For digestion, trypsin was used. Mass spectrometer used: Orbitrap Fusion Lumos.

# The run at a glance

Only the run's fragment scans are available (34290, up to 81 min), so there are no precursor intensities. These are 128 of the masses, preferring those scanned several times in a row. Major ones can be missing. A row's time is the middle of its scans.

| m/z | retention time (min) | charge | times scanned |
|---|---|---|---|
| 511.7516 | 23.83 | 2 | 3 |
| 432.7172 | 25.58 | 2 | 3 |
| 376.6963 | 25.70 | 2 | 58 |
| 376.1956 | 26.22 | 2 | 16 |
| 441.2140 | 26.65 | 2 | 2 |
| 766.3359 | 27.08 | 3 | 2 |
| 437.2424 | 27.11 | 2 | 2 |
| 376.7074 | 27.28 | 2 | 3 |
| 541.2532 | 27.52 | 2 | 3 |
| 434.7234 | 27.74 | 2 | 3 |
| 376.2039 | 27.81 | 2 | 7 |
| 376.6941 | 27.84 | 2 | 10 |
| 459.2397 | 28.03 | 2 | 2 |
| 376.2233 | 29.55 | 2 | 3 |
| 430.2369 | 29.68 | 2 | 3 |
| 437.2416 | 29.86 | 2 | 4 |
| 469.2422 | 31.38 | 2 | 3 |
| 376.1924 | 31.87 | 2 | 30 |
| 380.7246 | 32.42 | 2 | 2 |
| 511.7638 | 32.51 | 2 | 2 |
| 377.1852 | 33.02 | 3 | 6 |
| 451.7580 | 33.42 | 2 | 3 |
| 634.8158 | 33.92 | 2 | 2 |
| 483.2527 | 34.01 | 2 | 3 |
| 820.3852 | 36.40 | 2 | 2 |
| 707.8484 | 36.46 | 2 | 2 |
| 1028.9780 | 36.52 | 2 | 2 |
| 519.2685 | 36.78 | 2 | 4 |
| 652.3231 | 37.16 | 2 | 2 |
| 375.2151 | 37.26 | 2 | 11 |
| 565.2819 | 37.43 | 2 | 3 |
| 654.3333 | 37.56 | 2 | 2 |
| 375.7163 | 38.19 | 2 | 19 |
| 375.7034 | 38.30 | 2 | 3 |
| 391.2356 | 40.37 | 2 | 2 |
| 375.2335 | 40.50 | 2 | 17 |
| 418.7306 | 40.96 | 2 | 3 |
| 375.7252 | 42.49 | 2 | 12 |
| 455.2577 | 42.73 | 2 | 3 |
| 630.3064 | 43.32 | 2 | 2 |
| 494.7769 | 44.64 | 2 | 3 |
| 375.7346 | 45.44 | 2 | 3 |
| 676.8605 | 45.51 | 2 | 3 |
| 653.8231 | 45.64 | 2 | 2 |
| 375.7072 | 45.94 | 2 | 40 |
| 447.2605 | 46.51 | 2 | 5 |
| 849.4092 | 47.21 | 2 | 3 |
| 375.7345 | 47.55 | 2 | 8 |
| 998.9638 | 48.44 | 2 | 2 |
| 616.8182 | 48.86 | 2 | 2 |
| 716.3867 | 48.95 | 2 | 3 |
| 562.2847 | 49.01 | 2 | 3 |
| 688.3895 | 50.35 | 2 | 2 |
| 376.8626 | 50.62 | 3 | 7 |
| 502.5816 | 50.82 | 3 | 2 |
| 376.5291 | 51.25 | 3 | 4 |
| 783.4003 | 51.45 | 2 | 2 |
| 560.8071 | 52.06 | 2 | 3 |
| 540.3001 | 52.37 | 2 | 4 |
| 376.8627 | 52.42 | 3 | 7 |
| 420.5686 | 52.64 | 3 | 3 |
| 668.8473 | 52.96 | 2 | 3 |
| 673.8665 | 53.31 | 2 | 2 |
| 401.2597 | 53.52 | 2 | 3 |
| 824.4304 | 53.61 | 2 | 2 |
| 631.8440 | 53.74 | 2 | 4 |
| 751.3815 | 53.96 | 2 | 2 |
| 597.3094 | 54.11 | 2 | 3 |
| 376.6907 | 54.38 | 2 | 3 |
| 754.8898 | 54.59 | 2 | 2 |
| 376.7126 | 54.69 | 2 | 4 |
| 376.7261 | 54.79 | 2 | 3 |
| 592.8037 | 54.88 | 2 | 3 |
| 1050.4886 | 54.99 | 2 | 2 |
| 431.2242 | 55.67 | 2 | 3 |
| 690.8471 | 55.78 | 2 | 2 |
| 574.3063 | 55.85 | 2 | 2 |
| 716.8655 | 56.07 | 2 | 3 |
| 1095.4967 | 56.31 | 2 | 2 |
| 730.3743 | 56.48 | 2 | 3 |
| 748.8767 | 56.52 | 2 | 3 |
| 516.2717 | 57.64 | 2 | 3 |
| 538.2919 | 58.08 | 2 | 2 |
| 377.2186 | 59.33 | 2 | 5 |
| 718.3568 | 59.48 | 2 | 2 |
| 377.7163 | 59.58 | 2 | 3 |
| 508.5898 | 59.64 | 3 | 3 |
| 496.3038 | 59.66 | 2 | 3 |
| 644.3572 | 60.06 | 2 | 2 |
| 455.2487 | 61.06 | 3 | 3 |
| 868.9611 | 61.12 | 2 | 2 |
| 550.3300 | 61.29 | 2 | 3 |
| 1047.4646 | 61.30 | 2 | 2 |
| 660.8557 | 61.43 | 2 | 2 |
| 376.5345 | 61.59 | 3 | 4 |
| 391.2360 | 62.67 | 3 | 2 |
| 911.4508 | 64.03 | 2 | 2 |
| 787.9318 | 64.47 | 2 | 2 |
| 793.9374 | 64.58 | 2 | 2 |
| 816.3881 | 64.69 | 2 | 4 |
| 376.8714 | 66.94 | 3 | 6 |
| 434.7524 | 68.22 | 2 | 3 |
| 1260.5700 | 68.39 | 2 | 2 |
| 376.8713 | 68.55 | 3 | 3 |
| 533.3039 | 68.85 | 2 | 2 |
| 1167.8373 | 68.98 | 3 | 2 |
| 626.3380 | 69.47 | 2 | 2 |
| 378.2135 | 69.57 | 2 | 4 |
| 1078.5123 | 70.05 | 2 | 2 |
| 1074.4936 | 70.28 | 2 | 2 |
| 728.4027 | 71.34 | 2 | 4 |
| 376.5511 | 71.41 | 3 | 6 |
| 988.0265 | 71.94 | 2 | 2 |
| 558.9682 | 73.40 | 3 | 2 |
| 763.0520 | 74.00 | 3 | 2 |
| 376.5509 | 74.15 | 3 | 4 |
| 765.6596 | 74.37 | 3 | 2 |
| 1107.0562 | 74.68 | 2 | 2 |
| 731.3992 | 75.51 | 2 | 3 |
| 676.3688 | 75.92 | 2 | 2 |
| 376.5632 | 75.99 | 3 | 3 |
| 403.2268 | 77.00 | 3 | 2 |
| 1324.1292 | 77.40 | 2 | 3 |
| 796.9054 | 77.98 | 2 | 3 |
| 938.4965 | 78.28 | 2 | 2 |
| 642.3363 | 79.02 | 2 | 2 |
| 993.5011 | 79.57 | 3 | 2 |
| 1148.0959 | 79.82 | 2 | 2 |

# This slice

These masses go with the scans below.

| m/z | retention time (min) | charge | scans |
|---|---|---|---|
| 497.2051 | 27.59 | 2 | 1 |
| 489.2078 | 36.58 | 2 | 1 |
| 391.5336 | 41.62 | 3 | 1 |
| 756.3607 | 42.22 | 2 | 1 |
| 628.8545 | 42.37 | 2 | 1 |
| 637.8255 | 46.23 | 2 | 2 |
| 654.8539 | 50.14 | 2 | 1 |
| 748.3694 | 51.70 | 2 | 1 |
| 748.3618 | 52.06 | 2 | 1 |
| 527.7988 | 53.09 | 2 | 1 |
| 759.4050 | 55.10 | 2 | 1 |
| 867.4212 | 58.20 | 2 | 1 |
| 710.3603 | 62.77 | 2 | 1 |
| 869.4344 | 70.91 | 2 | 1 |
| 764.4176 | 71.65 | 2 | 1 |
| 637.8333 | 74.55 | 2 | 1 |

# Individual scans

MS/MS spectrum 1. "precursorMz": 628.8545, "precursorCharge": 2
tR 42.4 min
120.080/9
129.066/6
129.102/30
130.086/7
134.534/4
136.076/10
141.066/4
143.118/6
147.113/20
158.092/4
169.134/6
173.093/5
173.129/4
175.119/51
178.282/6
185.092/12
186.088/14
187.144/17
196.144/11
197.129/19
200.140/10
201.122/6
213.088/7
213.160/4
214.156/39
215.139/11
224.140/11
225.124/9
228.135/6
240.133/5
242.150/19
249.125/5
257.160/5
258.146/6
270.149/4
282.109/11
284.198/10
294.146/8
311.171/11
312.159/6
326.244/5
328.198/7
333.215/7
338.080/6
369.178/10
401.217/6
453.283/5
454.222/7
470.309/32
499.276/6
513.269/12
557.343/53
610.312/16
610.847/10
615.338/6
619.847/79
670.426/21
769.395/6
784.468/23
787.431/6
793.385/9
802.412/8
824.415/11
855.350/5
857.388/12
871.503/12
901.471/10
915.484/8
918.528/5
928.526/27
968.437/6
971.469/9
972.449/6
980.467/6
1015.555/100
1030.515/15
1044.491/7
Top hit: QLSGSNISPVVR 99%
Fragment matches:
158.092: y1-NH3
169.134: int. PV-CO
173.129: int. LS-CO
175.119: y1
185.092: int. SP
197.129: int. PV
200.140: int. NI-CO
201.122: int. LS
214.156: a2
224.140: b2-H2O
225.124: b2-NH3
228.135: int. NI
240.133: int. LSG-H2O
242.150: b2
257.160: y2-NH3
258.146: int. LSG
311.171: b3-H2O
312.159: b3-NH3
369.178: b4-NH3
453.283: y4-NH3
470.309: y4
499.276: y10-H2O++
557.343: y5
619.847: parent-H2O++
670.426: y6
784.468: y7
871.503: y8
928.526: y9
1015.555: y10

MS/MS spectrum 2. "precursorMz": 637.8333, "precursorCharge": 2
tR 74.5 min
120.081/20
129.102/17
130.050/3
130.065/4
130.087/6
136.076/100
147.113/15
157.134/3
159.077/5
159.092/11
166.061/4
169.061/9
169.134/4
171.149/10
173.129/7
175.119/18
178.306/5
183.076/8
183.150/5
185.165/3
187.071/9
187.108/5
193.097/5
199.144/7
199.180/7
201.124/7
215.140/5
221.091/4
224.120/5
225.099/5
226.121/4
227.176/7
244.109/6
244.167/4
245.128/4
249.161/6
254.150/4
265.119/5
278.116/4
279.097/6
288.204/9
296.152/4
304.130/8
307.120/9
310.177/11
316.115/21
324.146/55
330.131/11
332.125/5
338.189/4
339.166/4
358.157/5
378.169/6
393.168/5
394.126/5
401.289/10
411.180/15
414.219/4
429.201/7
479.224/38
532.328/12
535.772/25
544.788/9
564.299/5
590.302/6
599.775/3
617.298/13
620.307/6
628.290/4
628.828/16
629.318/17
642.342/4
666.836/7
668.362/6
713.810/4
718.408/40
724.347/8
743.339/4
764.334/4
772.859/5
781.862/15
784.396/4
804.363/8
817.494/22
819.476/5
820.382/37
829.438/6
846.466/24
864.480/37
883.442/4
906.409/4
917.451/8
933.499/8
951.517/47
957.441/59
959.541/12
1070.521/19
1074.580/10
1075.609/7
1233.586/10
Top hit: [+42.0106]-SADLQWMIIR 99%
Fragment matches:
130.050: b1
159.092: immonium W
175.119: y1
183.076: b2-H2O
288.204: y2
316.115: b3
401.289: y3
429.201: b4
532.328: y4
628.828: parent-H2O++
629.318: parent-NH3++
718.408: y5
743.339: b6
829.438: y6-NH3
846.466: y6
959.541: y7
1074.580: y8
Likely interfering peptide: WHSPVSGTIYK, charge 2, m/z 637.83; its peaks: y1 147.113, y2 310.177, b2 324.146, b3 411.180, y6 668.362, y8 864.480, y9 951.517

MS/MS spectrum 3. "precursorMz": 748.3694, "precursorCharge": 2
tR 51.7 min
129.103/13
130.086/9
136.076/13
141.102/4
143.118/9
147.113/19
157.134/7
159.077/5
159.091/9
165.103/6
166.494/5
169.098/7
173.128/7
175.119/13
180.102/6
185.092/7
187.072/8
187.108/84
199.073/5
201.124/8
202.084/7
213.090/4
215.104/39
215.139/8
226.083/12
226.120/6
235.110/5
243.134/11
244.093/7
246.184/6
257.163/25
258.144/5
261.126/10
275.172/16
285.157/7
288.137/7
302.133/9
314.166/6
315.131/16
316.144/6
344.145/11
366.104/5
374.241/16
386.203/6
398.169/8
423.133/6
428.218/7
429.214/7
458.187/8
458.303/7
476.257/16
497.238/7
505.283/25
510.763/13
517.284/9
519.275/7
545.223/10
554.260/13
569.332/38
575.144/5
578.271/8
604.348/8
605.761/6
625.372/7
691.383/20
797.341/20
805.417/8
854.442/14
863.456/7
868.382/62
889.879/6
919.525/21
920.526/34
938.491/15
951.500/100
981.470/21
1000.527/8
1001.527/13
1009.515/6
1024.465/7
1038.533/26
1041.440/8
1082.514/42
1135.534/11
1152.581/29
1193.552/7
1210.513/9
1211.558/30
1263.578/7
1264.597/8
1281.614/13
Top hit: DVQ[+0.9840]NSPYSVMVGAK 85%
Fragment matches:
129.103: y1-H2O
130.086: y1-NH3
136.076: immonium Y
147.113: y1
185.092: int. SP
187.108: a2
201.124: y2-NH3
202.084: int. NS
215.104: b2
244.093: int. Q[+0.9840]N
257.163: y3-H2O
258.144: y3-NH3
261.126: int. PY
275.172: y3
288.137: int. MVG
344.145: b3
374.241: y4
458.187: b4
476.257: y9++
505.283: y5
510.763: y10-H2O++
545.223: b5
604.348: y6
691.383: y7
854.442: y8
951.500: y9
1038.533: y10
1135.534: y11-NH3
1152.581: y11
1264.597: y12-NH3
1281.614: y12

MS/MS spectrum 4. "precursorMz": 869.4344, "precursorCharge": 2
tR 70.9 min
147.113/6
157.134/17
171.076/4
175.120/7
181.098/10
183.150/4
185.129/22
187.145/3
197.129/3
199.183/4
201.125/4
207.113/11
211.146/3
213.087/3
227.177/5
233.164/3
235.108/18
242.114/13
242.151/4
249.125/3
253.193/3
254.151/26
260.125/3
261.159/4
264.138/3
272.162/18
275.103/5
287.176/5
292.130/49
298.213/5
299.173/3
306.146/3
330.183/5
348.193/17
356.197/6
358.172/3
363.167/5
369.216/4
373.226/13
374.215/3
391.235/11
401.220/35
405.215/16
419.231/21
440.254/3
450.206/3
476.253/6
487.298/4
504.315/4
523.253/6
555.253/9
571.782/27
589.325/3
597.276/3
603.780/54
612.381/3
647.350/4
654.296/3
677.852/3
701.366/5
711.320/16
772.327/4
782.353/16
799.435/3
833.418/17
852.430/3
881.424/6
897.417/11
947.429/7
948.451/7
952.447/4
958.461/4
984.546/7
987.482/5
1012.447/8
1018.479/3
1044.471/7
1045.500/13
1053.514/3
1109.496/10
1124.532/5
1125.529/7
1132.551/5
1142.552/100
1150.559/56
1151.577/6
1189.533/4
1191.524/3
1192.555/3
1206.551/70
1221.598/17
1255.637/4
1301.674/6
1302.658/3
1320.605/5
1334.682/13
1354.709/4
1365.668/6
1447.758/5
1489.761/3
Top hit: AISFIPPDGEFELM[+15.9949]R 99%
Fragment matches:
157.134: a2
175.120: y1
185.129: b2
254.151: b3-H2O
272.162: b3
330.183: int. ISF-H2O
348.193: int. ISF
391.235: a4
401.220: b4-H2O
419.231: b4
523.253: y9-CH4SO++
555.253: y9++
571.782: y10-CH4SO++
603.780: y10++
647.350: y5-CH4SO
833.418: y7-CH4SO
897.417: y7
948.451: y8-CH4SO
1012.447: y8
1045.500: y9-CH4SO
1109.496: y9
1142.552: y10-CH4SO
1189.533: y10-NH3
1206.551: y10
1255.637: y11-CH4SO

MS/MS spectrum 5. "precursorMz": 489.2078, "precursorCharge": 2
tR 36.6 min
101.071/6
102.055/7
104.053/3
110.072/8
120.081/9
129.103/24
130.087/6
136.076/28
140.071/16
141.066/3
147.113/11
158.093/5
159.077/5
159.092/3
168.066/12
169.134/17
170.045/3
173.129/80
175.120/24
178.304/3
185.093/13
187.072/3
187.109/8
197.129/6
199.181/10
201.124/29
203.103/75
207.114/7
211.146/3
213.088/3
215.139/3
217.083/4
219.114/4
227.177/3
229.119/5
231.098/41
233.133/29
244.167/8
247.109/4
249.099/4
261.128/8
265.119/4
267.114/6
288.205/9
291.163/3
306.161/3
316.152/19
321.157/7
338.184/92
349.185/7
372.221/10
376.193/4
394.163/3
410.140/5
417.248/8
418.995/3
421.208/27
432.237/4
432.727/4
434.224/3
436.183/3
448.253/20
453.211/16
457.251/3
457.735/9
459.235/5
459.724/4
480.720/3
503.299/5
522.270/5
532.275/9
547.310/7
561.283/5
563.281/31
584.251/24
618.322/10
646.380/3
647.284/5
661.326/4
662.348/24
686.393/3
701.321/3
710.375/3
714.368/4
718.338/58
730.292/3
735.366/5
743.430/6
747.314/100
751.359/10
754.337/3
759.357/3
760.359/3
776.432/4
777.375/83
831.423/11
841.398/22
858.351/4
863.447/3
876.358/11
Top hit: TEYMDYR 99%
Fragment matches:
102.055: immonium E
104.053: immonium M
136.076: immonium Y
158.093: y1-NH3
175.120: y1
203.103: a2
213.088: b2-H2O
231.098: b2
321.157: y2-NH3
338.184: y2
394.163: b3
410.140: int. YMD
436.183: y3-NH3
453.211: y3
584.251: y4
730.292: y5-NH3
747.314: y5
858.351: y6-H2O
876.358: y6

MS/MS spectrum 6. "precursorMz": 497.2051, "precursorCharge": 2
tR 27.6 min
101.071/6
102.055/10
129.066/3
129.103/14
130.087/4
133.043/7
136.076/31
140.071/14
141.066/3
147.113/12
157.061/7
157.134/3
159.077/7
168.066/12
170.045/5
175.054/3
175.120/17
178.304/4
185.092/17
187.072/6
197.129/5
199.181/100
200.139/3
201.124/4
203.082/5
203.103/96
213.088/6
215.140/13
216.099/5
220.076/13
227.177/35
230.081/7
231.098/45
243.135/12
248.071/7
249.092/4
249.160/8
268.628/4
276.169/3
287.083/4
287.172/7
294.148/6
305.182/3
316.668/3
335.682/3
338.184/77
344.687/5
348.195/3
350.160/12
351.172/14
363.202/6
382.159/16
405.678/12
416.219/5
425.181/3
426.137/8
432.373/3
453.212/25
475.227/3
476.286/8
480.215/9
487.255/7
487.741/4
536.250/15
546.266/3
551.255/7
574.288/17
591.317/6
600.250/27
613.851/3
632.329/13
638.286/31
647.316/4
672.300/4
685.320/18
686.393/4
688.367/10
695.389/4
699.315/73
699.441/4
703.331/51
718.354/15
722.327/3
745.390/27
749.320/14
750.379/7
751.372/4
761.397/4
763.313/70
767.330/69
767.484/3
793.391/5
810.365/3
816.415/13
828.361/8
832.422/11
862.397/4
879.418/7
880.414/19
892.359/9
Compared with scan 5, the neutral mass is about 15.99 Da heavier. The peaks in common include scan 5's b2, y1, y2 and y3. Shifted by that mass: scan 5's y4 to 600.250, y5 to 763.313, y6 to 892.359.
Top hit: TEYM[+15.9949]DYR 99%
Fragment matches:
102.055: immonium E
136.076: immonium Y
175.120: y1
203.103: a2
213.088: b2-H2O
231.098: b2
338.184: y2
350.160: y5-CH4SO++
382.159: y5++
426.137: int. YM[+15.9949]D
453.212: y3
536.250: y4-CH4SO
600.250: y4
699.315: y5-CH4SO
763.313: y5
828.361: y6-CH4SO
892.359: y6

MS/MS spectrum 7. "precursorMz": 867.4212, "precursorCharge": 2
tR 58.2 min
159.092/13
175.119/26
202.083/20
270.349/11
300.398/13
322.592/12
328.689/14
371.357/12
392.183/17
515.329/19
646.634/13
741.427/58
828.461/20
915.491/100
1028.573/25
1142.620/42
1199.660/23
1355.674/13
Top hit: SNEGGFNISSPEGALVR 90%
Fragment matches:
175.119: y1
202.083: b2
515.329: y5
741.427: y7
828.461: y8
915.491: y9
1028.573: y10
1142.620: y11

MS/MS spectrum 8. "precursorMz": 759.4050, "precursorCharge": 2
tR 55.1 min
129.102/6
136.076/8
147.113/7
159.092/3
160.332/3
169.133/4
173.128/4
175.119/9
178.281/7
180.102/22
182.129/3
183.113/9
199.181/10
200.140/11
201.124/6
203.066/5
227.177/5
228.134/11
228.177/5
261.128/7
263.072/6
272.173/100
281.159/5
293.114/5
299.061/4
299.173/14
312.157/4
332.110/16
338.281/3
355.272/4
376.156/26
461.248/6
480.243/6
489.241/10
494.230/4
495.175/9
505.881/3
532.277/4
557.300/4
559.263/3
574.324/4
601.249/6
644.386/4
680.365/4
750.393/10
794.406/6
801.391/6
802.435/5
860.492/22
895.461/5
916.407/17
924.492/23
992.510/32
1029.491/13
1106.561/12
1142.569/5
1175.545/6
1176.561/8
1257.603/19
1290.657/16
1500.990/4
Top hit: QVALNPTNTVFDAK 99%
Fragment matches:
129.102: y1-H2O
147.113: y1
200.140: a2
201.124: y2-NH3
228.134: b2
281.159: b3-H2O
299.173: b3
480.243: y4
680.365: y6
750.393: parent-H2O++
794.406: y7
895.461: y8
992.510: y9
1106.561: y10
1290.657: y12

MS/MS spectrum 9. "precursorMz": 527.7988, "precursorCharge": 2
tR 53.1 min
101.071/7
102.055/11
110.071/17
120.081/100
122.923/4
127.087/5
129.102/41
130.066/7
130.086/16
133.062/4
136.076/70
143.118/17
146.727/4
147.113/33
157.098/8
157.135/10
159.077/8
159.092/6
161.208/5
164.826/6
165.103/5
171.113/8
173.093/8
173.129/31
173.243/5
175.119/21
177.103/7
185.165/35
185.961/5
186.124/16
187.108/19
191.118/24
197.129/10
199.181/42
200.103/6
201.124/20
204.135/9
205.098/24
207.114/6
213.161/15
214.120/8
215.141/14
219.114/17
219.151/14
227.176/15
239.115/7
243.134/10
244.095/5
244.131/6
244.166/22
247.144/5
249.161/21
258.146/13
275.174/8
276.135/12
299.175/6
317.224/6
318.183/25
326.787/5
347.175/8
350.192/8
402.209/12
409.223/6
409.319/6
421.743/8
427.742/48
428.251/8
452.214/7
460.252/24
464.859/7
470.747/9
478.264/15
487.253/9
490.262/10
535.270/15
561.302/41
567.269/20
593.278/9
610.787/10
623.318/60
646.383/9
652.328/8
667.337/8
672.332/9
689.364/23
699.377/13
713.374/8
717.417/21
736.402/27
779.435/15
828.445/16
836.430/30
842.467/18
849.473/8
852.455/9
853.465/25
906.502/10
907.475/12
Top hit: FGLIYGGAQK as its M+1 isotope 99%
Fragment matches:
101.071: immonium Q
120.081: immonium F
129.102: y1-H2O
130.086: y1-NH3
136.076: immonium Y
147.113: y1
177.103: a2
205.098: b2
258.146: y2-NH3
275.174: y2
318.183: b3
460.252: y5
623.318: y6
736.402: y7
849.473: y8
906.502: y9
907.475: b9

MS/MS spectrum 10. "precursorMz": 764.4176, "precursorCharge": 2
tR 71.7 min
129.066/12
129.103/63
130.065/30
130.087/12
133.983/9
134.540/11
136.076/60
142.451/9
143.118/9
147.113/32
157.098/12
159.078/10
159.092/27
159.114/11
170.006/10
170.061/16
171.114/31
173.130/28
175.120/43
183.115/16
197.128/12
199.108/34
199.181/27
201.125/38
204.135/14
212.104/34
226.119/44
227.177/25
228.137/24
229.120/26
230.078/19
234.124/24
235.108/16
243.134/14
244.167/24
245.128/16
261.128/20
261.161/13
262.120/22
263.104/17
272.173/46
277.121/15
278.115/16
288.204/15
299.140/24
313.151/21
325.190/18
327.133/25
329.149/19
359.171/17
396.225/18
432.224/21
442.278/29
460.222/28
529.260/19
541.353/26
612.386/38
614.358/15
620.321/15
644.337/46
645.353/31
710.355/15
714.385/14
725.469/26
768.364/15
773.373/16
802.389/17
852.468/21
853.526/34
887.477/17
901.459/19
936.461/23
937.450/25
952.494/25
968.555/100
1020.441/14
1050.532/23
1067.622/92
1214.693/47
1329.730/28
Top hit: TPNFVDELAVGIPR 99%
Fragment matches:
171.114: a2
175.120: y1
199.108: b2
272.173: y2
313.151: b3
432.224: a4
442.278: y4
460.222: b4
541.353: y5
612.386: y6
725.469: y7
1329.730: y12

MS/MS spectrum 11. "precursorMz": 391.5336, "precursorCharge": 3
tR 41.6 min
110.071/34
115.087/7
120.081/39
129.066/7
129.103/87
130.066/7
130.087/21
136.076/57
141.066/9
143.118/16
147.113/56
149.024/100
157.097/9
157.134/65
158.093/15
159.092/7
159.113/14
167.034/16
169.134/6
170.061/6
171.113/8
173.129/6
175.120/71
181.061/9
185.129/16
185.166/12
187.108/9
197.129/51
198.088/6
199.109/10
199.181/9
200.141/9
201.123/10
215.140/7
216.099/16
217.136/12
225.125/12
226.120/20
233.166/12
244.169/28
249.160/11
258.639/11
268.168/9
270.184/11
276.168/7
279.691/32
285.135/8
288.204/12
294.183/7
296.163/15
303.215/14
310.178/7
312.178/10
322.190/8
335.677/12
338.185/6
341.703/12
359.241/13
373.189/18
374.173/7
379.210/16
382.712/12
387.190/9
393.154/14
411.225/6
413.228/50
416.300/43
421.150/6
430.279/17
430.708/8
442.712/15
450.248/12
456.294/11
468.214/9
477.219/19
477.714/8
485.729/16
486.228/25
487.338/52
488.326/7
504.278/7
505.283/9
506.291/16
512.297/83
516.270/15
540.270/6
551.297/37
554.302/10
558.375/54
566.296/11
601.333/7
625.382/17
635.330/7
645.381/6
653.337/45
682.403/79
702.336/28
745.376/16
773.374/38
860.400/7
Top hit: ALQDGHTQFR 99%
Fragment matches:
110.071: immonium H
120.081: immonium F
157.134: a2
158.093: y1-NH3
175.120: y1
185.129: b2
296.163: b3-NH3
322.190: y2
335.677: y5-H2O++
373.189: y6++
430.708: y7++
450.248: y3
468.214: b5-NH3
485.729: y8-H2O++
486.228: y8-NH3++
551.297: y4
745.376: y6
860.400: y7

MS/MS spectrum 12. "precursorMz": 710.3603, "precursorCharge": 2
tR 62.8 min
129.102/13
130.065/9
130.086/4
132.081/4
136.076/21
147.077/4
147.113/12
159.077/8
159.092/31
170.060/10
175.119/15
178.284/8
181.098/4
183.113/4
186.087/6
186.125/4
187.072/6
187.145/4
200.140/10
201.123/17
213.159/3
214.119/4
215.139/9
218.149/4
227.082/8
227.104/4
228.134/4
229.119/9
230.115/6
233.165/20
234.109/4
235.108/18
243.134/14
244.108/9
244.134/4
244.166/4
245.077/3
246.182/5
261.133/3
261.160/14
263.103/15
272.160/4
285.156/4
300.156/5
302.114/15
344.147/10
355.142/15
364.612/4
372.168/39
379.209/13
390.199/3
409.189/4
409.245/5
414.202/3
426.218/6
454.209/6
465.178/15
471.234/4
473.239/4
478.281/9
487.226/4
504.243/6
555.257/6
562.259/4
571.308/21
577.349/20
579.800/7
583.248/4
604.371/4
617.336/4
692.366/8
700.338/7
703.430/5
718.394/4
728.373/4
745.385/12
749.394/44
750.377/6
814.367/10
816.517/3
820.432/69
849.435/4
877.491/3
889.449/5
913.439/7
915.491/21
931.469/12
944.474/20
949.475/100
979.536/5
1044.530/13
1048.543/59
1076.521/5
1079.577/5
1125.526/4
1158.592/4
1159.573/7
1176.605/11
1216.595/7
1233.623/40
Top hit: WGQVEAGDVVGFR 99%
Fragment matches:
159.092: immonium W
175.119: y1
186.087: int. GQ
200.140: int. QV-CO
201.123: int. VE-CO
228.134: int. QV
229.119: int. VE
244.108: b2
285.156: int. GQV
300.156: int. VEA
355.142: b3-NH3
372.168: b3
379.209: y3
414.202: int. GQVE
454.209: b4-NH3
471.234: b4
478.281: y4
577.349: y5
579.800: y11-H2O++
583.248: b5-NH3
749.394: y7
820.432: y8
931.469: y9-H2O
949.475: y9
1048.543: y10
1158.592: y11-H2O
1159.573: y11-NH3
1176.605: y11
1216.595: y12-NH3
1233.623: y12

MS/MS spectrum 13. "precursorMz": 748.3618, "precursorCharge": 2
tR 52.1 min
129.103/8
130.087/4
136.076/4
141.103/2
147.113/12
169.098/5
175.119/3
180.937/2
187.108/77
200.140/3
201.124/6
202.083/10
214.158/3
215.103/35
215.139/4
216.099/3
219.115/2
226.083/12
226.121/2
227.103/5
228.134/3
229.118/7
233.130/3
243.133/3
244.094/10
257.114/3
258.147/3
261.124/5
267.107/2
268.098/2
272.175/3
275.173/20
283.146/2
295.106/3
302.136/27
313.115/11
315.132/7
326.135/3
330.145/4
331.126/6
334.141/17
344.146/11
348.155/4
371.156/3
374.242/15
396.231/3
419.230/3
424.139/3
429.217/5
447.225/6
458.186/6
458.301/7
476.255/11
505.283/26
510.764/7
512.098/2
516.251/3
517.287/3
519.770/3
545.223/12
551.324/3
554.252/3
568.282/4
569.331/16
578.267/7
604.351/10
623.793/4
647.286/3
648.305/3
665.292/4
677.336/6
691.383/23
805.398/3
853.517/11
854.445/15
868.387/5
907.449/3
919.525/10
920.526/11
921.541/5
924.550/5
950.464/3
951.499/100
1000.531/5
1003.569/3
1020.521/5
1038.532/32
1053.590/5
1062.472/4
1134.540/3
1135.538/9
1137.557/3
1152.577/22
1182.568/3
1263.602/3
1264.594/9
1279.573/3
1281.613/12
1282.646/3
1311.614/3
The same precursor as scan 3 and at about the same time. The peaks in common include scan 3's y6, y7, y8, y9, y9++, y10, y11 and y12.
Top hit: DVQ[+0.9840]NSPYSVMVGAK 99%
Fragment matches:
129.103: y1-H2O
130.087: y1-NH3
136.076: immonium Y
147.113: y1
187.108: a2
200.140: y2-H2O
201.124: y2-NH3
202.083: int. NS
215.103: b2
216.099: int. Q[+0.9840]N-CO
228.134: int. VGA
229.118: int. VQ[+0.9840]
233.130: int. PY-CO
244.094: int. Q[+0.9840]N
258.147: y3-NH3
261.124: int. PY
275.173: y3
313.115: int. Q[+0.9840]NS-H2O
326.135: b3-H2O
330.145: int. SPY-H2O
331.126: int. Q[+0.9840]NS
344.146: b3
348.155: int. SPY
374.242: y4
447.225: int. PYSV
458.186: b4
476.255: y9++
505.283: y5
510.764: y10-H2O++
519.770: y10++
545.223: b5
568.282: y11-NH3++
578.267: int. PYSVM
604.351: y6
677.336: int. PYSVMV
691.383: y7
854.445: y8
951.499: y9
1020.521: y10-H2O
1038.532: y10
1152.577: y11
1263.602: y12-H2O
1264.594: y12-NH3
1281.613: y12

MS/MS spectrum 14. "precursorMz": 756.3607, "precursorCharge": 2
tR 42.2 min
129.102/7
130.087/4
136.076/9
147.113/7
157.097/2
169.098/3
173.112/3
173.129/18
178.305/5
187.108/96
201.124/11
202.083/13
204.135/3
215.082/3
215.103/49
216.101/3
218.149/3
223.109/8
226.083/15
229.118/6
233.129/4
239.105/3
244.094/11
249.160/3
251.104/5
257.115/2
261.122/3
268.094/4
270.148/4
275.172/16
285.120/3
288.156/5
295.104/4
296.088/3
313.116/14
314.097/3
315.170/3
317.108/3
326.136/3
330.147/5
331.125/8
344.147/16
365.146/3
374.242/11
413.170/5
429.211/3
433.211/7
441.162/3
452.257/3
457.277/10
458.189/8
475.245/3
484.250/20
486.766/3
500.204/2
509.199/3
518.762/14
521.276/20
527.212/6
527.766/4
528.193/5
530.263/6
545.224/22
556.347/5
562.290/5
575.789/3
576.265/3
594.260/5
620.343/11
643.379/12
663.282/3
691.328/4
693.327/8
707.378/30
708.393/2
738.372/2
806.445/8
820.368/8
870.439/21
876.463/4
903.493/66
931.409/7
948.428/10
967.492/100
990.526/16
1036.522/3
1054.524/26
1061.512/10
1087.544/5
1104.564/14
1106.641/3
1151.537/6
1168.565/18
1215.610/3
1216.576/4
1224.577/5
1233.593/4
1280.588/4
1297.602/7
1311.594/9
Against scan 3, the neutral mass is about 15.98 Da heavier. Shared peaks include scan 3's b2, b3, b4, b5, y1, y3 and y4. Shifted by that mass: that scan's y5 to 521.276, y6 to 620.343, y7 to 707.378, y8 to 870.439, y9 to 967.492.
Top hit: DVQ[+0.9840]NSPYSVM[+15.9949]VGAK 99%
Fragment matches:
129.102: y1-H2O
130.087: y1-NH3
136.076: immonium Y
147.113: y1
157.097: int. VG
187.108: a2
201.124: y2-NH3
202.083: int. NS
215.103: b2
218.149: y2
223.109: int. YS-CO
229.118: int. VQ[+0.9840]
233.129: int. PY-CO
244.094: int. Q[+0.9840]N
251.104: int. YS
261.122: int. PY
275.172: y3
313.116: int. Q[+0.9840]NS-H2O
326.136: b3-H2O
331.125: int. Q[+0.9840]NS
344.147: b3
374.242: y4
433.211: int. SVM[+15.9949]V
441.162: b4-NH3
457.277: y5-CH4SO
458.189: b4
475.245: y9-H2O++
484.250: y9++
518.762: y10-H2O++
521.276: y5
527.212: b5-H2O
527.766: y10++
528.193: b5-NH3
545.224: b5
556.347: y6-CH4SO
575.789: y11-H2O++
594.260: int. PYSVM[+15.9949]
620.343: y6
643.379: y7-CH4SO
693.327: int. PYSVM[+15.9949]V
707.378: y7
806.445: y8-CH4SO
870.439: y8
903.493: y9-CH4SO
967.492: y9
990.526: y10-CH4SO
1036.522: y10-H2O
1054.524: y10
1104.564: y11-CH4SO
1151.537: y11-NH3
1168.565: y11
1280.588: y12-NH3
1297.602: y12

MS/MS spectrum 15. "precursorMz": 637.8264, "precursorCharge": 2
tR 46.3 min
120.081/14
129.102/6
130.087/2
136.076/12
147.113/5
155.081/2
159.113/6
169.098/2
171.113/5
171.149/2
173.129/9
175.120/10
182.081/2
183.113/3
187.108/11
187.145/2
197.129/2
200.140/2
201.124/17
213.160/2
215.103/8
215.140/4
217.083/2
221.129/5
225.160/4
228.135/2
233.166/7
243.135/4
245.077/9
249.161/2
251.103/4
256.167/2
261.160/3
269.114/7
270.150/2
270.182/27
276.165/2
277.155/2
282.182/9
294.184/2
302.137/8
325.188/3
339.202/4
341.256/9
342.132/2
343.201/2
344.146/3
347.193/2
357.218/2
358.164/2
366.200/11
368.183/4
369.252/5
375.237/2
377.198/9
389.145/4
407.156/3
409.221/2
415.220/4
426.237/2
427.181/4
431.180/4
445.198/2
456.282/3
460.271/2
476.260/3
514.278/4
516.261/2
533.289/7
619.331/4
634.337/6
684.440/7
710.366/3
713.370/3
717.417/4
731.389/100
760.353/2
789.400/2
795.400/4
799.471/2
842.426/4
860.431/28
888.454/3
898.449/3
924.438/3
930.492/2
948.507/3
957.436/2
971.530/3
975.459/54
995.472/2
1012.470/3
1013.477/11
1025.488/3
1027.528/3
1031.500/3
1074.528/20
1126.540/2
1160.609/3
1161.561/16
Top hit: LSVDEPTGVAMR 99%
Fragment matches:
159.113: int. SV-CO
169.098: int. SV-H2O
171.113: int. VA
173.129: a2
175.120: y1
183.113: b2-H2O
187.108: int. SV
201.124: b2
215.103: int. VD
217.083: int. DE-CO
228.135: int. GVA
245.077: int. DE
282.182: b3-H2O
302.137: int. SVD
342.132: int. DEP
344.146: int. VDE
366.200: y7++
377.198: y3
415.220: b4
426.237: int. PTGVA
431.180: int. SVDE
516.261: y5-NH3
533.289: y5
634.337: y6
731.389: y7
842.426: y8-H2O
860.431: y8
898.449: b9
975.459: y9
1074.528: y10
1161.561: y11

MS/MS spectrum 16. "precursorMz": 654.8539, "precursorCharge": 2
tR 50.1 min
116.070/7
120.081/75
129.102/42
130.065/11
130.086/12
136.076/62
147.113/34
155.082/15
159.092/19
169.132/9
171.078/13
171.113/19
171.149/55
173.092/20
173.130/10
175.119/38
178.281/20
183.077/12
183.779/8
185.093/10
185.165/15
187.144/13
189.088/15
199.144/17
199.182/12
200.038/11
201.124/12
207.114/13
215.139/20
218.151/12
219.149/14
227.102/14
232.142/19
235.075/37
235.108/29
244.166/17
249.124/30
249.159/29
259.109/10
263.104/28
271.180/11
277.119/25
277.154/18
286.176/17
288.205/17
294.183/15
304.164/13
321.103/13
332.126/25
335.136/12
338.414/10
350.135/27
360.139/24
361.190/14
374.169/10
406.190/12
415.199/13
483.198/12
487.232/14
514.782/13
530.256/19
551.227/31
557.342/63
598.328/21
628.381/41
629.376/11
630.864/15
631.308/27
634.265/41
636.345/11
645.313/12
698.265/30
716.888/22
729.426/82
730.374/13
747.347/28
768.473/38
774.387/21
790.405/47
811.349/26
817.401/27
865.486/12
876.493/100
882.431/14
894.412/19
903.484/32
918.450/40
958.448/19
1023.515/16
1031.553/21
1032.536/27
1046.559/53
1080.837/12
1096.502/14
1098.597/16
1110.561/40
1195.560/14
Top hit: VVSM[+15.9949]FTAPTAIR 99%
Fragment matches:
120.081: immonium F
171.149: a2
175.119: y1
199.144: b2
271.180: y2-NH3
286.176: b3
288.205: y2
415.199: b4-H2O
557.342: y5
628.381: y6
729.426: y7
876.493: y8
1046.559: y10-CH4SO
1110.561: y10

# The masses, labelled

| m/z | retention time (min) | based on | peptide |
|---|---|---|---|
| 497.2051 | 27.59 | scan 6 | TEYM[+15.9949]DYR |
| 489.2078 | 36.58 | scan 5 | TEYMDYR |
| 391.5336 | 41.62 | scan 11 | ALQDGHTQFR |
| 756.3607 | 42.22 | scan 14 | DVQ[+0.9840]NSPYSVM[+15.9949]VGAK |
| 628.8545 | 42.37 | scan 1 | QLSGSNISPVVR |
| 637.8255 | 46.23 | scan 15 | LSVDEPTGVAMR |
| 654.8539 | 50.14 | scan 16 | VVSM[+15.9949]FTAPTAIR |
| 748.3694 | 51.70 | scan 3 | DVQ[+0.9840]NSPYSVMVGAK |
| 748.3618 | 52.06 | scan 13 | DVQ[+0.9840]NSPYSVMVGAK |
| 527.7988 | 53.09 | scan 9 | FGLIYGGAQK as its M+1 isotope |
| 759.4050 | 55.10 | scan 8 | QVALNPTNTVFDAK |
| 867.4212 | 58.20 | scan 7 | SNEGGFNISSPEGALVR |
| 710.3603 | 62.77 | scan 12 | WGQVEAGDVVGFR |
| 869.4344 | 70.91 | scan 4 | AISFIPPDGEFELM[+15.9949]R |
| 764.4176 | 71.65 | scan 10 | TPNFVDELAVGIPR |
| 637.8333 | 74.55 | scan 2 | [+42.0106]-SADLQWMIIR |